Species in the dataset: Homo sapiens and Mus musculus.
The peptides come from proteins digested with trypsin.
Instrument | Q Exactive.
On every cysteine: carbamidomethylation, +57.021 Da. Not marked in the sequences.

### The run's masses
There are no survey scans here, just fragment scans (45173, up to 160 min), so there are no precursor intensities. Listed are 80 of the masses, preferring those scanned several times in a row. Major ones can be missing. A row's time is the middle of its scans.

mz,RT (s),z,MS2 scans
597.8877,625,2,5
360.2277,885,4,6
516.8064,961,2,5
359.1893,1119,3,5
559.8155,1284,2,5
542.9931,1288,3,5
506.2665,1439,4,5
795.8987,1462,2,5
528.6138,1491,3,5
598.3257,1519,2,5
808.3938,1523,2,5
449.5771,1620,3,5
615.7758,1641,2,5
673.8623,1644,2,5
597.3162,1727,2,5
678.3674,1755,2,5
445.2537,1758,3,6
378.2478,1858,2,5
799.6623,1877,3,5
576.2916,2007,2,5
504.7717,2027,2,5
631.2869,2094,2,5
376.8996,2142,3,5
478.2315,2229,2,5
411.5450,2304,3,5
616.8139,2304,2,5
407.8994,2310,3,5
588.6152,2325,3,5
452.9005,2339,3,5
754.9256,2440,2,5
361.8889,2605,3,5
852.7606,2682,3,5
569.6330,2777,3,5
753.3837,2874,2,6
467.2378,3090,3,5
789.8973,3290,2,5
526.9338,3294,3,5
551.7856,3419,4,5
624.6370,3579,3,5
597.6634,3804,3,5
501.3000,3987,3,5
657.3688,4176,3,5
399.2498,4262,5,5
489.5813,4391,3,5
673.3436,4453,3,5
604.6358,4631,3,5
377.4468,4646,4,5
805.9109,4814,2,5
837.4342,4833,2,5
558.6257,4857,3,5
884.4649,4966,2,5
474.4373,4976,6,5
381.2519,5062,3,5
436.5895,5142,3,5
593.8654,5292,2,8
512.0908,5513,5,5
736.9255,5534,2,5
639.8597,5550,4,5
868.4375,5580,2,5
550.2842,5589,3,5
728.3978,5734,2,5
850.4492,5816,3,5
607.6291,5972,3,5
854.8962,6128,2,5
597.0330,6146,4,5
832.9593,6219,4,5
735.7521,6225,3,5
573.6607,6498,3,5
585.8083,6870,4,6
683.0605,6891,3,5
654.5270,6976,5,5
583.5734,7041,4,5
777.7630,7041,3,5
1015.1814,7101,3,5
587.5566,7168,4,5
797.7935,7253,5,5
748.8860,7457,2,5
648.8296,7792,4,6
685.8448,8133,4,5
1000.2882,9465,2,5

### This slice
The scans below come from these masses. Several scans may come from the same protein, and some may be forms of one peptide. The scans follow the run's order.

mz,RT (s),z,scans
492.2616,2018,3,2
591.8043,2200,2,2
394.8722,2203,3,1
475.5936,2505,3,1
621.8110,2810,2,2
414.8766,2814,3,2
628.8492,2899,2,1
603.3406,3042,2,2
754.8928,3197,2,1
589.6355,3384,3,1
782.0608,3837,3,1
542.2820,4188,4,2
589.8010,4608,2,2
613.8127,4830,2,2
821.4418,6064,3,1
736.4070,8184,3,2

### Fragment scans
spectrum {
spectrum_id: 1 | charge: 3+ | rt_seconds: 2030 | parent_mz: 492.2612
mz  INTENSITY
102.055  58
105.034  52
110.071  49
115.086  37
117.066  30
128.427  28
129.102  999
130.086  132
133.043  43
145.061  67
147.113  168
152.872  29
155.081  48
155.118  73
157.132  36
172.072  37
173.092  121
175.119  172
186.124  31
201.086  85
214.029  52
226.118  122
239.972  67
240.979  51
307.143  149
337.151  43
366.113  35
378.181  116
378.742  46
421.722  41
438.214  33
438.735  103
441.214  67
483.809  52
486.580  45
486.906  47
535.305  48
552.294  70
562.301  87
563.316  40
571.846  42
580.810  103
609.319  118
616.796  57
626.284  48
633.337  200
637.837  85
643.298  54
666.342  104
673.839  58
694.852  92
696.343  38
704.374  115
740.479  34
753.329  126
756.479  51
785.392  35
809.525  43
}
Peak assignments: y1 at 147.113; y2 at 307.143; y3 at 378.181; y5 at 562.301; y6 at 633.337; y7 at 704.374; y13^2 at 673.839; b6 at 643.298; b8^2 at 421.722; y1-18 at 129.102; y1-17 at 130.086; b6-17 at 626.284; precursor-17^3 at 486.580; Imm-E at 102.055; Imm-C(cam) at 133.043
Best candidate: KAEAENKAAALACK - almost certain, 99%
Source protein: ATP-dependent RNA helicase DHX30 (DHX30, Q7L2E3)

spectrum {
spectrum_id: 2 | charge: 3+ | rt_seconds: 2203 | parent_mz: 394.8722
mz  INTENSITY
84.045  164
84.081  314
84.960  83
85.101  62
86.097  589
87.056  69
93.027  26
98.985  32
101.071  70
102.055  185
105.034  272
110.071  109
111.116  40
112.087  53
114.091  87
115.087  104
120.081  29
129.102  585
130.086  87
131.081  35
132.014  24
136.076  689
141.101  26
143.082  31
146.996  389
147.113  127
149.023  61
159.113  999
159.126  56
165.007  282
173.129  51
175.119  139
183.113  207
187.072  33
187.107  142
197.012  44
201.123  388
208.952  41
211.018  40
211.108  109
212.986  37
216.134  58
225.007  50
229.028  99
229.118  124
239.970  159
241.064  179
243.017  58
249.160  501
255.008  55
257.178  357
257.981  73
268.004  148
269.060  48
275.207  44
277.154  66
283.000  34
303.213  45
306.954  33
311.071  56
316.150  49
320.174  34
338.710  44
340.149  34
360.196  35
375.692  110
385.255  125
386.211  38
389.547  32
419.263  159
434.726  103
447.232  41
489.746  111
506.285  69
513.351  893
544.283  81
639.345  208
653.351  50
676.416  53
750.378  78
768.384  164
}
Peak assignments: y1 at 147.113; y2 at 275.207; y4 at 419.263; y6 at 639.345; y6^2 at 320.174; y7 at 768.384; b2 at 187.107; b3 at 316.150; y1-18 at 129.102; y1-17 at 130.086; y7-18 at 750.378; y7-18^2 at 375.692; y9-18^2 at 489.746; a2 at 159.113; Imm-E-18 at 84.045; Imm-K-17 at 84.081; Imm-E at 102.055; Imm-Y at 136.076
Best candidate: SVEVEGYGSKK - almost certain, 99%
Source protein: ATP-dependent RNA helicase DHX30 (DHX30, Q7L2E3)

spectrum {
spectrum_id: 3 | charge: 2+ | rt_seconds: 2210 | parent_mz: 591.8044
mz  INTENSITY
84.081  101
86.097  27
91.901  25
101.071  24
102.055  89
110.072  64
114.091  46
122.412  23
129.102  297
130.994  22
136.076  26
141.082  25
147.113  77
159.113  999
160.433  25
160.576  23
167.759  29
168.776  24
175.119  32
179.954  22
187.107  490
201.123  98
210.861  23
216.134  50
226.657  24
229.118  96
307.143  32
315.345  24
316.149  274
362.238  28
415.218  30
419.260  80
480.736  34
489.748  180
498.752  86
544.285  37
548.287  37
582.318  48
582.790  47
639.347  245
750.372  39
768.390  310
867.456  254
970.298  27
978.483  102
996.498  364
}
The same neutral mass as scan 2, at another charge and at about the same time. The peaks in common include scan 2's b2, b3, y1, y4, y6 and y7.
Peak assignments: y1 at 147.113; y3 at 362.238; y4 at 419.260; y5 at 582.318; y6 at 639.347; y7 at 768.390; y8 at 867.456; y9 at 996.498; y9^2 at 498.752; y10^2 at 548.287; b2 at 187.107; b3 at 316.149; b4 at 415.218; y1-18 at 129.102; y7-18 at 750.372; y9-18 at 978.483; y9-18^2 at 489.748; a2 at 159.113; int VE-28 at 201.123; int SK at 216.134; int VE at 229.118; Imm-K-17 at 84.081; Imm-E at 102.055; Imm-Y at 136.076
Best candidate: SVEVEGYGSKK - almost certain, 99%
Source protein: ATP-dependent RNA helicase DHX30 (DHX30, Q7L2E3)

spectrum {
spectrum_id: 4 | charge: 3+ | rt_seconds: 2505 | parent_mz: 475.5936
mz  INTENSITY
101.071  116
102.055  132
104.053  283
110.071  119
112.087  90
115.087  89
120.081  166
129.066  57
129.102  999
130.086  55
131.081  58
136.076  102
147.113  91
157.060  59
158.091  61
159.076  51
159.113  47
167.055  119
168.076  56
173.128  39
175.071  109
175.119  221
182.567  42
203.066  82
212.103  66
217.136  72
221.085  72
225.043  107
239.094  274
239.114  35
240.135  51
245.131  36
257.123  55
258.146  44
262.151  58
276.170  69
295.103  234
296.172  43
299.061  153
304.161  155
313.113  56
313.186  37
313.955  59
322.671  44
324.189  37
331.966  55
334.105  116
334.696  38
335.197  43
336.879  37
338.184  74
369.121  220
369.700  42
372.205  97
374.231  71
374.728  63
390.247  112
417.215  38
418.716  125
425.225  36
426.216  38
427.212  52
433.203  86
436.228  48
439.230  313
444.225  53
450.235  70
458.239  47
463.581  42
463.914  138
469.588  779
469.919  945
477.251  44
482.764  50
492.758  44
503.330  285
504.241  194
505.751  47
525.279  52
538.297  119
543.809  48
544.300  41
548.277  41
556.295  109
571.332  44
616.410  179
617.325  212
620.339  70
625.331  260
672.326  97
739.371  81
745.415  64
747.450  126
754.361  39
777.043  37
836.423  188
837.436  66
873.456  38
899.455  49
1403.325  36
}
Peak assignments: y1 at 175.119; y2 at 338.184; y3 at 439.230; y4 at 538.297; y5 at 625.331; y6 at 739.371; y7 at 836.423; y7^2 at 418.716; y8^2 at 482.764; y9^2 at 556.295; y10^2 at 620.339; b10^2 at 544.300; y5-18^2 at 304.161; b2-18 at 168.076; b3-18 at 296.172; b4-17 at 444.225; b5-18 at 571.332; b6-18^2 at 334.696; b11-17^2 at 617.325; a1 at 101.071; a2 at 158.091; precursor-18^3 at 469.588; precursor-17^3 at 469.919; Imm-R-17 at 112.087; Imm-F at 120.081; Imm-Y at 136.076
Best candidate: QGKFKPNSVTYR - almost certain, 99%
Source protein: ATP-dependent RNA helicase DHX30 (DHX30, Q7L2E3)
Probable second peptide in the scan: RKEEEVQQQKLAEER, 4+, precursor 475.75. Ions: y3 at 433.203; y4 at 504.241; b5 at 672.326; y6 at 745.415; b7 at 899.455

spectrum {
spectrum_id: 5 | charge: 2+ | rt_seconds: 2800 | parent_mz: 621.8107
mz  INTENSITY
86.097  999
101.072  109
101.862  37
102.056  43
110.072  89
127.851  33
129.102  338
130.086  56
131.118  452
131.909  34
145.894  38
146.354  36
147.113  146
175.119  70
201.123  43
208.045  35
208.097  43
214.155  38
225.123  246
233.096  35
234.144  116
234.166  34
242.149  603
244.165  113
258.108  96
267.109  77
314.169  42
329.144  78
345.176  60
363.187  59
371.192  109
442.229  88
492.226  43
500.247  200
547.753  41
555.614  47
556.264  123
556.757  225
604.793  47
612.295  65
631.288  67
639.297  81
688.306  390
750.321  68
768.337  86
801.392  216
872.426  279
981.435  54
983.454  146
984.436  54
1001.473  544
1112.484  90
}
Peak assignments: y1 at 147.113; y2 at 234.144; y3 at 363.187; y4 at 500.247; y5 at 631.288; y6 at 688.306; y7 at 801.392; y8 at 872.426; y9 at 1001.473; b2 at 242.149; b3 at 371.192; b4 at 442.229; y1-18 at 129.102; y1-17 at 130.086; y3-18 at 345.176; y9-18 at 983.454; y9-17 at 984.436; y10-18^2 at 556.264; y10-17^2 at 556.757; b2-17 at 225.123; a2 at 214.155; int QE at 258.108; int HE at 267.109; int EAL at 314.169; int QEA at 329.144; Imm-L/I at 86.097; Imm-Q at 101.072; Imm-E at 102.056; Imm-H at 110.072
Best candidate: LQEALGMHESK - almost certain, 99%
Source protein: ATP-dependent RNA helicase DHX30 (DHX30, Q7L2E3)

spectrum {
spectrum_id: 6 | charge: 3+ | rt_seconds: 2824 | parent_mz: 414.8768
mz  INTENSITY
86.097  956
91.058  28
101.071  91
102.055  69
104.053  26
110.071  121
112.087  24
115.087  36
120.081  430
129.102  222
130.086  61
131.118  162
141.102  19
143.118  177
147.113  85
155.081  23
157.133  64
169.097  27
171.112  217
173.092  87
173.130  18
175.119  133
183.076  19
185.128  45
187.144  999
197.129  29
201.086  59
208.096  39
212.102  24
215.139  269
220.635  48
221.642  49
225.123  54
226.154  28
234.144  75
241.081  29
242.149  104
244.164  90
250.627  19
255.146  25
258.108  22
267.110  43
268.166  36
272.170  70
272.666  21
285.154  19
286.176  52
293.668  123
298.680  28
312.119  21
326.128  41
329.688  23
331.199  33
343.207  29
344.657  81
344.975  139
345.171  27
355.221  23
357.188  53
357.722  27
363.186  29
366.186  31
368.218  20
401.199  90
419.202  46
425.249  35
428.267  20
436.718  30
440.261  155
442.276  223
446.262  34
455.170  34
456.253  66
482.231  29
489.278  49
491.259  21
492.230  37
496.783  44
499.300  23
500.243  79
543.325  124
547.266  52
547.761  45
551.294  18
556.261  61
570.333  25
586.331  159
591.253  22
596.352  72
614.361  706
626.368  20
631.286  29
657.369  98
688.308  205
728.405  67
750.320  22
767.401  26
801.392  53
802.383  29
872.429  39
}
Same neutral mass as scan 5, at another charge and at about the same time. Shared peaks include scan 5's y1, y2, y3, y4, y5, y6, y7 and y8.
Peak assignments: y1 at 147.113; y2 at 234.144; y3 at 363.186; y4 at 500.243; y4^2 at 250.627; y5 at 631.286; y6 at 688.308; y6^2 at 344.657; y7 at 801.392; y7^2 at 401.199; y8 at 872.429; y8^2 at 436.718; b2 at 242.149; y1-18 at 129.102; y1-17 at 130.086; y3-18^2 at 173.092; y4-18 at 482.231; y9-18^2 at 492.230; y10-18^2 at 556.261; b2-17 at 225.123; int GMH at 326.128; int GMHE at 455.170; Imm-L/I at 86.097; Imm-Q at 101.071; Imm-E at 102.055; Imm-M at 104.053; Imm-H at 110.071
Best candidate: LQEALGMHESK - almost certain, 99%
Source protein: ATP-dependent RNA helicase DHX30 (DHX30, Q7L2E3)

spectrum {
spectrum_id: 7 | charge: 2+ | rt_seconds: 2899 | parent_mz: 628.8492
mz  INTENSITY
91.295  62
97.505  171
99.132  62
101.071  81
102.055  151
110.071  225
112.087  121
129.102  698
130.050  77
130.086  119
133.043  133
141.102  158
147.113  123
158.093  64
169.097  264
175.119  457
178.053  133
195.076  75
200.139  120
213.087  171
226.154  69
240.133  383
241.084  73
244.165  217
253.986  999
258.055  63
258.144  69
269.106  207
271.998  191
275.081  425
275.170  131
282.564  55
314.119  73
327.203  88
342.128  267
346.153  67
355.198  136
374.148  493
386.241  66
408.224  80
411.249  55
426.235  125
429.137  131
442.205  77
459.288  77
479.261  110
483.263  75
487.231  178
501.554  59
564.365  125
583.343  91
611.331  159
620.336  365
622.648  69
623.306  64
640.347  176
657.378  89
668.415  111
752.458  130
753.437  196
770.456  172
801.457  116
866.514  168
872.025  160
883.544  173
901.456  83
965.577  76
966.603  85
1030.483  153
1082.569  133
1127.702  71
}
Peak assignments: y1 at 175.119; y5 at 657.378; y6 at 770.456; y7 at 883.544; b2 at 275.081; b3 at 374.148; b4 at 487.231; b9 at 1082.569; y1-17 at 158.093; y3-17 at 411.249; y5-17 at 640.347; y6-18 at 752.458; y6-17 at 753.437; y7-17 at 866.514; y8-17 at 965.577; b2-17 at 258.055; a1 at 133.043; a3 at 346.153; precursor-17^2 at 620.336; int NVI at 327.203; int TQPR at 483.263; Imm-Q at 101.071; Imm-R-17 at 112.087
Best candidate: CNVIITQPRR - almost certain, 99%
Source protein: ATP-dependent RNA helicase DHX30 (DHX30, Q7L2E3)

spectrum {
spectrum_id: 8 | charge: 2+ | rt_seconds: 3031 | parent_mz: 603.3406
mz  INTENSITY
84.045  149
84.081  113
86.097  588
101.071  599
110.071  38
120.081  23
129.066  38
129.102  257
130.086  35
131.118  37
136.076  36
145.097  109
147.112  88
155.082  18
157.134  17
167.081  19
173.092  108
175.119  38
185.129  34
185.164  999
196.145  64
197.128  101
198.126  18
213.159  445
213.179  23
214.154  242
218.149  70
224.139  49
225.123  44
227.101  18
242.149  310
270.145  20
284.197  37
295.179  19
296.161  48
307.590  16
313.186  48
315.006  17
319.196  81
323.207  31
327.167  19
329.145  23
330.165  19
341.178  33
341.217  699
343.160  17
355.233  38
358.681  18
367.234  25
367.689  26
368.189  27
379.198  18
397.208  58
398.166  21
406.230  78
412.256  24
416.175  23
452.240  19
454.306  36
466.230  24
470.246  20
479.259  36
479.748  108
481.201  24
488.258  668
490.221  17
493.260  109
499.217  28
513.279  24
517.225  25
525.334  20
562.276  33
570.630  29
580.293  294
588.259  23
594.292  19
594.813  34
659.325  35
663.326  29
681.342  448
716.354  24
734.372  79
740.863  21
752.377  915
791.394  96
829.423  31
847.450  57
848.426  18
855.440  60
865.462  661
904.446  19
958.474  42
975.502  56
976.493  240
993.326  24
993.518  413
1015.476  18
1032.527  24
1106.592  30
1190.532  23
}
Peak assignments: y1 at 147.112; y2 at 218.149; y3 at 319.196; y4 at 406.230; y5 at 493.260; y6 at 580.293; y7 at 681.342; y7^2 at 341.178; y8 at 752.377; y9 at 865.462; y10 at 993.518; y11 at 1106.592; b2 at 213.159; b3 at 341.217; b4 at 454.306; b5 at 525.334; y1-18 at 129.102; y1-17 at 130.086; y6-18 at 562.276; y7-18 at 663.326; y8-18 at 734.372; y8-18^2 at 367.689; y9-18 at 847.450; y9-17 at 848.426; y10-18 at 975.502; y10-17 at 976.493; y10-18^2 at 488.258; b3-18 at 323.207; a2 at 185.164; int AT-28 at 145.097; int AT-18 at 155.082; int IA-28 at 157.134; int AT at 173.092; int IA at 185.129; int IQ-28 at 214.154; int IQ at 242.149; int QIA at 313.186; int IQI at 355.233; Imm-Q-17 at 84.045; Imm-K-17 at 84.081; Imm-L/I at 86.097; Imm-Q at 101.071
Best candidate: VIQIATSSSTAK - almost certain, 99%
Source protein: ATP-dependent RNA helicase DHX30 (DHX30, Q7L2E3)

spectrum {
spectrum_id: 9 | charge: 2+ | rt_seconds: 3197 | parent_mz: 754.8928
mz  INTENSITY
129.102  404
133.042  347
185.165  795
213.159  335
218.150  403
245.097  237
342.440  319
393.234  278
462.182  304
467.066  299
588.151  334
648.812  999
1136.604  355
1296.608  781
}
Peak assignments: y2 at 218.150; y9 at 1136.604; y10 at 1296.608; y10^2 at 648.812; b2 at 213.159; y1-18 at 129.102; a2 at 185.165; Imm-C(cam) at 133.042
Best candidate: IVCYEEKQIQAK - highly likely, 90%
Source protein: Translation initiation factor IF-2, mitochondrial (MTIF2, P46199)

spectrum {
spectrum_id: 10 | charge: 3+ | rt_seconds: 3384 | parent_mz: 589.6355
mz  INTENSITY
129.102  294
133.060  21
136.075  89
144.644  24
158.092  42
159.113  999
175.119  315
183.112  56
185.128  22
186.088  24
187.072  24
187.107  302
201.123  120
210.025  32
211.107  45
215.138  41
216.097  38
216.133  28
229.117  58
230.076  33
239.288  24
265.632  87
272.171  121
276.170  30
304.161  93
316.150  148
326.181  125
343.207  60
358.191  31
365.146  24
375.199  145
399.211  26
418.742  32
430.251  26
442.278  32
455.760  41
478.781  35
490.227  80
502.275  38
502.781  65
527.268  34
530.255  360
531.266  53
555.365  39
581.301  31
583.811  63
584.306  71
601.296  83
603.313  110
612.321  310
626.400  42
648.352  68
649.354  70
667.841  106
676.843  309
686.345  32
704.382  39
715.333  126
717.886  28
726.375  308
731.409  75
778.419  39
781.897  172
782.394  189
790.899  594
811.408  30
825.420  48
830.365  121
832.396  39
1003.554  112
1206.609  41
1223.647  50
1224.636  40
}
Compared with scan 2, this peptide measures about 584.29 Da heavier. Recurring here: scan 2's b2 and b3. Shifted by that mass, divided by the ion's charge: that scan's y1 to 731.409 (y6 here), y4 to 1003.554 (y9 here), y6 to 1223.647 (y11 here), y6^2 to 612.321 (y11^2 here).
Peak assignments: y1 at 175.119; y2 at 304.161; y3 at 375.199; y4 at 490.227; y5 at 603.313; y6 at 731.409; y7^2 at 430.251; y9 at 1003.554; y9^2 at 502.275; y10^2 at 583.811; y11 at 1223.647; y11^2 at 612.321; y12^2 at 676.843; y13^2 at 726.375; y14^2 at 790.899; b2 at 187.107; b3 at 316.150; y1-17 at 158.092; y11-17 at 1206.609; y12-18^2 at 667.841; y14-18^2 at 781.897; y14-17^2 at 782.394; a2 at 159.113; int EG at 187.072; int VE-28 at 201.123; int VE-18 at 211.107; int SK at 216.133; int VE at 229.117; int GYGS at 365.146; Imm-Y at 136.075
Best candidate: SVEVEGYGSKKIDAER - almost certain, 99%
Source protein: ATP-dependent RNA helicase DHX30 (DHX30, Q7L2E3)

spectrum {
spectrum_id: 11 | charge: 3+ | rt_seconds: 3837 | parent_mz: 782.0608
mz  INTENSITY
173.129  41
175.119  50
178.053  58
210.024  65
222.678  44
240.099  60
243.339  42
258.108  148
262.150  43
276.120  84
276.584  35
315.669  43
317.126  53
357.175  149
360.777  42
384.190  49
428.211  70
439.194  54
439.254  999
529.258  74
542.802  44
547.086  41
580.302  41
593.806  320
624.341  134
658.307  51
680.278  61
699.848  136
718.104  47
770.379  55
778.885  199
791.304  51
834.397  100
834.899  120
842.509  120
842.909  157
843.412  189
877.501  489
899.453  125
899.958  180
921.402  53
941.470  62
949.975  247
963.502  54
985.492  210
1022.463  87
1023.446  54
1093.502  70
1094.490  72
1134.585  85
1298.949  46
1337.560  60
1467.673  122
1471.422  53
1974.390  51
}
Peak assignments: y1 at 175.119; y5^2 at 262.150; y6 at 624.341; y8 at 877.501; y8^2 at 439.254; y11^2 at 593.806; y13^2 at 699.848; y15^2 at 778.885; y16^2 at 842.909; y17^2 at 899.453; y18^2 at 949.975; y19^2 at 985.492; b3 at 276.120; b15 at 1467.673; y15-17^2 at 770.379; y16-17^2 at 834.397; y18-17^2 at 941.470; b3-18 at 258.108; b4-18 at 357.175; b5-18 at 428.211; b6-18 at 529.258; int QGTP at 384.190; y16-17^2+i at 834.899; y16^2+i at 843.412; y17^2+i at 899.958
Best candidate: SSTVATLQGTPDHGDPRTPGPPR - almost certain, 99%
Source protein: Mitotic interactor and substrate of PLK1 (MISP, Q8IVT2)

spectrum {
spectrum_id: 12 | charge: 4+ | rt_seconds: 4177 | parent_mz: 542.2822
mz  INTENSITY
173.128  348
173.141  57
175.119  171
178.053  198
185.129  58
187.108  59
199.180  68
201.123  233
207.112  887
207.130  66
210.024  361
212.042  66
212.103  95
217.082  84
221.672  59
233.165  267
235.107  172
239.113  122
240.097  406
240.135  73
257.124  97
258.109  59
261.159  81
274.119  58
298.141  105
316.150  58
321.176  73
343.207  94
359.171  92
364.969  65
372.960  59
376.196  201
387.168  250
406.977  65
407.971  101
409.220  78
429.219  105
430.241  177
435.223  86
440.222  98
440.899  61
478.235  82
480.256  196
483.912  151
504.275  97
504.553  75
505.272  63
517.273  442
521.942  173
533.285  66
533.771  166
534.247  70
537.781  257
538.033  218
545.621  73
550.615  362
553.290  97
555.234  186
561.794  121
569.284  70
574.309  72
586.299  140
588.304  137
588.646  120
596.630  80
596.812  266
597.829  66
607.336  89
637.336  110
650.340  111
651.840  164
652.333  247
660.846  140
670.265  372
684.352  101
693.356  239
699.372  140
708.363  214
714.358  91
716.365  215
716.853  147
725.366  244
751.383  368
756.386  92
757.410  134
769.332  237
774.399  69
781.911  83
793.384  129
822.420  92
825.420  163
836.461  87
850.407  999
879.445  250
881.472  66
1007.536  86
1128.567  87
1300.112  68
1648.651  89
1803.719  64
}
Peak assignments: y1 at 175.119; y3 at 343.207; y4 at 430.241; y7 at 751.383; y7^2 at 376.196; y8 at 822.420; y9 at 879.445; y9^2 at 440.222; y10 at 1007.536; y10^2 at 504.275; y12^2 at 596.812; y13^2 at 660.846; y13^3 at 440.899; y14^2 at 725.366; y14^3 at 483.912; y15^2 at 781.911; y17^3 at 588.304; y18^3 at 637.336; b2 at 257.124; b4 at 517.273; b13^2 at 708.363; b15^2 at 825.420; b15^3 at 550.615; y4-17^2 at 207.112; y13-18^2 at 651.840; y13-17^2 at 652.333; y14-18^2 at 716.365; y14-17^2 at 716.853; b2-18 at 239.113; b2-17 at 240.097; b3-17 at 387.168; b5-18 at 586.299; b6-18 at 699.372; precursor-18^4 at 537.781; precursor-17^4 at 538.033; int LS-28 at 173.128; int LS at 201.123; int FL-28 at 233.165; int EQ at 258.109; int FL at 261.159
Best candidate: QQFLSLEQANKGAPHSSPAR - almost certain, 99%
Source protein: Mitotic interactor and substrate of PLK1 (MISP, Q8IVT2)
Probable second peptide in the scan: LKEKYEKDIAAYR, 3+, precursor 542.97. Ions: y3 at 409.220; y4 at 480.256; y7 at 836.461; y9 at 1128.567

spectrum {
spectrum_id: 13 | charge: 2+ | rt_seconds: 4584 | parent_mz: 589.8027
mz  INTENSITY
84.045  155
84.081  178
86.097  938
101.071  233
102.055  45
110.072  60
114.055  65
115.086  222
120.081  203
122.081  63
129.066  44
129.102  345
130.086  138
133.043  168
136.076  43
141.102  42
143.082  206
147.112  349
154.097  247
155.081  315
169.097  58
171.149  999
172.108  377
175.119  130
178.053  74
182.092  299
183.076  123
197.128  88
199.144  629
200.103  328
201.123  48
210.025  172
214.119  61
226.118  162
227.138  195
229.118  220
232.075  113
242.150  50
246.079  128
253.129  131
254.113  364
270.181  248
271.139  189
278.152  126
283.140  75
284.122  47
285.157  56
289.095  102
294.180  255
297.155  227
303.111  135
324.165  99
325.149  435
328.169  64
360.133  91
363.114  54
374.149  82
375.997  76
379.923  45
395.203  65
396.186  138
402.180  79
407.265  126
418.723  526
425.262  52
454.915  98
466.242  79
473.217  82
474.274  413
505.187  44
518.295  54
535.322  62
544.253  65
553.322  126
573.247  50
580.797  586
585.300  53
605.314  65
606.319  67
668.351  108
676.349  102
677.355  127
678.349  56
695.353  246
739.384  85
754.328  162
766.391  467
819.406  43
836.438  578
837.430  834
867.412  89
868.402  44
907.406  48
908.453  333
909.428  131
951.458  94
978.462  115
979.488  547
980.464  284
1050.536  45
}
Peak assignments: y1 at 147.112; y2 at 294.180; y3 at 407.265; y4 at 535.322; y5 at 695.353; y6 at 766.391; y7 at 837.430; y10 at 1050.536; b2 at 200.103; b3 at 271.139; y1-18 at 129.102; y1-17 at 130.086; y4-17 at 518.295; b2-18 at 182.092; b2-17 at 183.076; b3-18 at 253.129; b3-17 at 254.113; b4-18 at 324.165; b4-17 at 325.149; b5-18 at 395.203; b5-17 at 396.186; b6-18 at 466.242; b8-18 at 754.328; b9-18 at 867.412; b9-17 at 868.402; a1 at 101.071; a2 at 172.108; precursor-18^2 at 580.797; int AA-28 at 115.086; int AA at 143.082; int AAA at 214.119; int AC at 232.075; int QL at 242.150; int AAAA at 285.157; int CQ at 289.095; int AAC at 303.111; int ACQ at 360.133; int AAAC at 374.149; int CQL at 402.180; int ACQL at 473.217; Imm-Q-17 at 84.045; Imm-K-17 at 84.081; Imm-L/I at 86.097; Imm-F at 120.081; Imm-C(cam) at 133.043
Best candidate: QAAAAACQLFK - almost certain, 99%
Source protein: ATP-dependent RNA helicase DHX30 (DHX30, Q7L2E3)
Probable second peptide in the scan: VVAACAMPVMK, 2+, precursor 588.80. Ions: b2 at 199.144; b3 at 270.181; y2 at 278.152; y4 at 474.274; y5 at 605.314; y6 at 676.349

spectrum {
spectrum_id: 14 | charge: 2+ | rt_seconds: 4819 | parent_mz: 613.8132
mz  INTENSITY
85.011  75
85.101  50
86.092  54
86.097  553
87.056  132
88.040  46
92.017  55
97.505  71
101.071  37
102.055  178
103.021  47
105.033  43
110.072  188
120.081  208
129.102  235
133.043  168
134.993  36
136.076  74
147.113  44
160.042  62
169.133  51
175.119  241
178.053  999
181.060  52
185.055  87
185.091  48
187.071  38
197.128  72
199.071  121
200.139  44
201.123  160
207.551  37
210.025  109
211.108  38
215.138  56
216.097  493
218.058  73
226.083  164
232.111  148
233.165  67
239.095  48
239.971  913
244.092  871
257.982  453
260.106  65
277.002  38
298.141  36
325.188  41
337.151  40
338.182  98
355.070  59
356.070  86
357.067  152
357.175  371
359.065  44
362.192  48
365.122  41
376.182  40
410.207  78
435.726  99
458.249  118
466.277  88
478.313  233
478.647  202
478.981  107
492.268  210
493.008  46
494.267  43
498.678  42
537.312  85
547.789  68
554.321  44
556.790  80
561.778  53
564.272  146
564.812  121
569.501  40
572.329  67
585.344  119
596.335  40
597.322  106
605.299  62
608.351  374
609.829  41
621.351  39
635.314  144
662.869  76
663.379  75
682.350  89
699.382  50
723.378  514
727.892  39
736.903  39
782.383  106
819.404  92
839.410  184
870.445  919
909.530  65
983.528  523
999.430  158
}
Peak assignments: y1 at 175.119; y2 at 338.182; y3 at 466.277; y4 at 537.312; y5 at 608.351; y6 at 723.378; y6^2 at 362.192; y7 at 870.445; y7^2 at 435.726; y8 at 983.528; y8^2 at 492.268; y9^2 at 556.790; b2 at 244.092; b3 at 357.175; y9-18^2 at 547.789; b2-18 at 226.083; a1 at 87.056; a2 at 216.097; precursor-17^2 at 605.299; int DA at 187.071; int AK at 200.139; Imm-L/I at 86.097; Imm-D at 88.040; Imm-E at 102.055; Imm-F at 120.081; Imm-Y at 136.076
Best candidate: NELFDAAKYR - almost certain, 99%
Source protein: ATP-dependent RNA helicase DHX30 (DHX30, Q7L2E3)

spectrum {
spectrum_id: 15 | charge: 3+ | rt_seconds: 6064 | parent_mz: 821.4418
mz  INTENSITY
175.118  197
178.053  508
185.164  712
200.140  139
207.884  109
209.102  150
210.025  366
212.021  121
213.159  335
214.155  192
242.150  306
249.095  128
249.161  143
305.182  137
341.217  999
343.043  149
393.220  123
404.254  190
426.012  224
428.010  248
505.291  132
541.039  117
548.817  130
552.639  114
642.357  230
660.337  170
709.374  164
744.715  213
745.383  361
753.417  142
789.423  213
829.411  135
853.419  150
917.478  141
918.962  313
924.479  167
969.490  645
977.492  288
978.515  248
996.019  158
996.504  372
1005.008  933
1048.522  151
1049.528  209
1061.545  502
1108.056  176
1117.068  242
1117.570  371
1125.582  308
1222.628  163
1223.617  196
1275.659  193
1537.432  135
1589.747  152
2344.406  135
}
Against scan 8, the neutral mass is about 1256.64 Da heavier. Shared peaks include that scan's b2 and b3. Moved by the same mass, divided by the ion's charge: scan 8's y7^2 to 969.490 (y18^2 here).
Peak assignments: y3 at 305.182; y4 at 404.254; y5 at 505.291; y6 at 642.357; y7 at 789.423; y8 at 917.478; y9 at 1048.522; y11 at 1275.659; y17^2 at 918.962; y18^2 at 969.490; y19^2 at 1005.008; y20^2 at 1061.545; y21^2 at 1125.582; b2 at 213.159; b3 at 341.217; y19-17^2 at 996.504; y21-17^2 at 1117.068; a2 at 185.164; int AK at 200.140; int IQ-28 at 214.155; int IQ at 242.150; y21-17^2+i at 1117.570
Best candidate: VIQIATSSSTAKNLMQFHTVGTK - almost certain, 99%
Source protein: ATP-dependent RNA helicase DHX30 (DHX30, Q7L2E3)

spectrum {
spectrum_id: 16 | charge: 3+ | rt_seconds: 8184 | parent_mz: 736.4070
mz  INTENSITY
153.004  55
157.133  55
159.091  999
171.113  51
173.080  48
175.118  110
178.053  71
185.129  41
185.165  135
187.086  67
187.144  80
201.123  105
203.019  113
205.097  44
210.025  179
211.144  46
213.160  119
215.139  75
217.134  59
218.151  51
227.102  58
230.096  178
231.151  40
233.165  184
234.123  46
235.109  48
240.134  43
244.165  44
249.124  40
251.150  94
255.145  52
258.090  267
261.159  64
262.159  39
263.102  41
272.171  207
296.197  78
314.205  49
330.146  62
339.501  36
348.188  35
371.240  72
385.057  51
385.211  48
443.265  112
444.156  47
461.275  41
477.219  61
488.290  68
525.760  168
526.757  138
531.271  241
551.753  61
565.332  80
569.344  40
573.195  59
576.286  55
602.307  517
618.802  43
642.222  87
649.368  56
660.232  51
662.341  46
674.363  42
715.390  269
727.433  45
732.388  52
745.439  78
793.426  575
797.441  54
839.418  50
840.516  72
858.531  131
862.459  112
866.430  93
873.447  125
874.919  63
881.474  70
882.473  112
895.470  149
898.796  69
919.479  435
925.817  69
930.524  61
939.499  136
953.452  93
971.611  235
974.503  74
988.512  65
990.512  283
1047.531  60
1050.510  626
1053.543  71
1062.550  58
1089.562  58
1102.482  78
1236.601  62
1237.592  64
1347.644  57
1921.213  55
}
Peak assignments: y2 at 218.151; y5 at 565.332; y7 at 793.426; y8 at 953.452; y9 at 1050.510; y9^2 at 525.760; y10 at 1236.601; y10^2 at 618.802; b7 at 745.439; b8 at 858.531; b9 at 971.611; y2-17 at 201.123; b7-18 at 727.433; b8-18 at 840.516; int PMT at 330.146; int PMTF at 477.219; int PMTFV at 576.286; Imm-W at 159.091
Best candidate: TKLSTLTLLWPCPMTFVAK - highly likely, 90%
Source protein: ATP-dependent RNA helicase DHX30 (DHX30, Q7L2E3)

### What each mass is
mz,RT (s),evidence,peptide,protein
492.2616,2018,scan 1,KAEAENKAAALACK,DHX30
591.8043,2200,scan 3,SVEVEGYGSKK,DHX30
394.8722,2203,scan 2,SVEVEGYGSKK,DHX30
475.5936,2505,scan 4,QGKFKPNSVTYR,DHX30
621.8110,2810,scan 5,LQEALGMHESK,DHX30
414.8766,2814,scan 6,LQEALGMHESK,DHX30
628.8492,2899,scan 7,CNVIITQPRR,DHX30
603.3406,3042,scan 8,VIQIATSSSTAK,DHX30
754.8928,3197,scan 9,IVCYEEKQIQAK,MTIF2
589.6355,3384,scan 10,SVEVEGYGSKKIDAER,DHX30
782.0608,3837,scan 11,SSTVATLQGTPDHGDPRTPGPPR,MISP
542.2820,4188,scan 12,QQFLSLEQANKGAPHSSPAR,MISP
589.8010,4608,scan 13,QAAAAACQLFK,DHX30
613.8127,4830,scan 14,NELFDAAKYR,DHX30
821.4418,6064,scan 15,VIQIATSSSTAKNLMQFHTVGTK,DHX30
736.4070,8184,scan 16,TKLSTLTLLWPCPMTFVAK,DHX30

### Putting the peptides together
- Scans 1, 2, 3, 4, 5, 6, 7, 8, 10, 13, 14, 15 and 16: 11 peptides of ATP-dependent RNA helicase DHX30 (DHX30, Q7L2E3). These scans cover residues 96-122, 131-140, 252-293, 297-310, 484-493, 688-698 and 1038-1049 of its 1194 residues.
- Scans 11 and 12: 2 peptides of Mitotic interactor and substrate of PLK1 (MISP, Q8IVT2). These scans cover residues 155-177 and 198-217 of its 679 residues.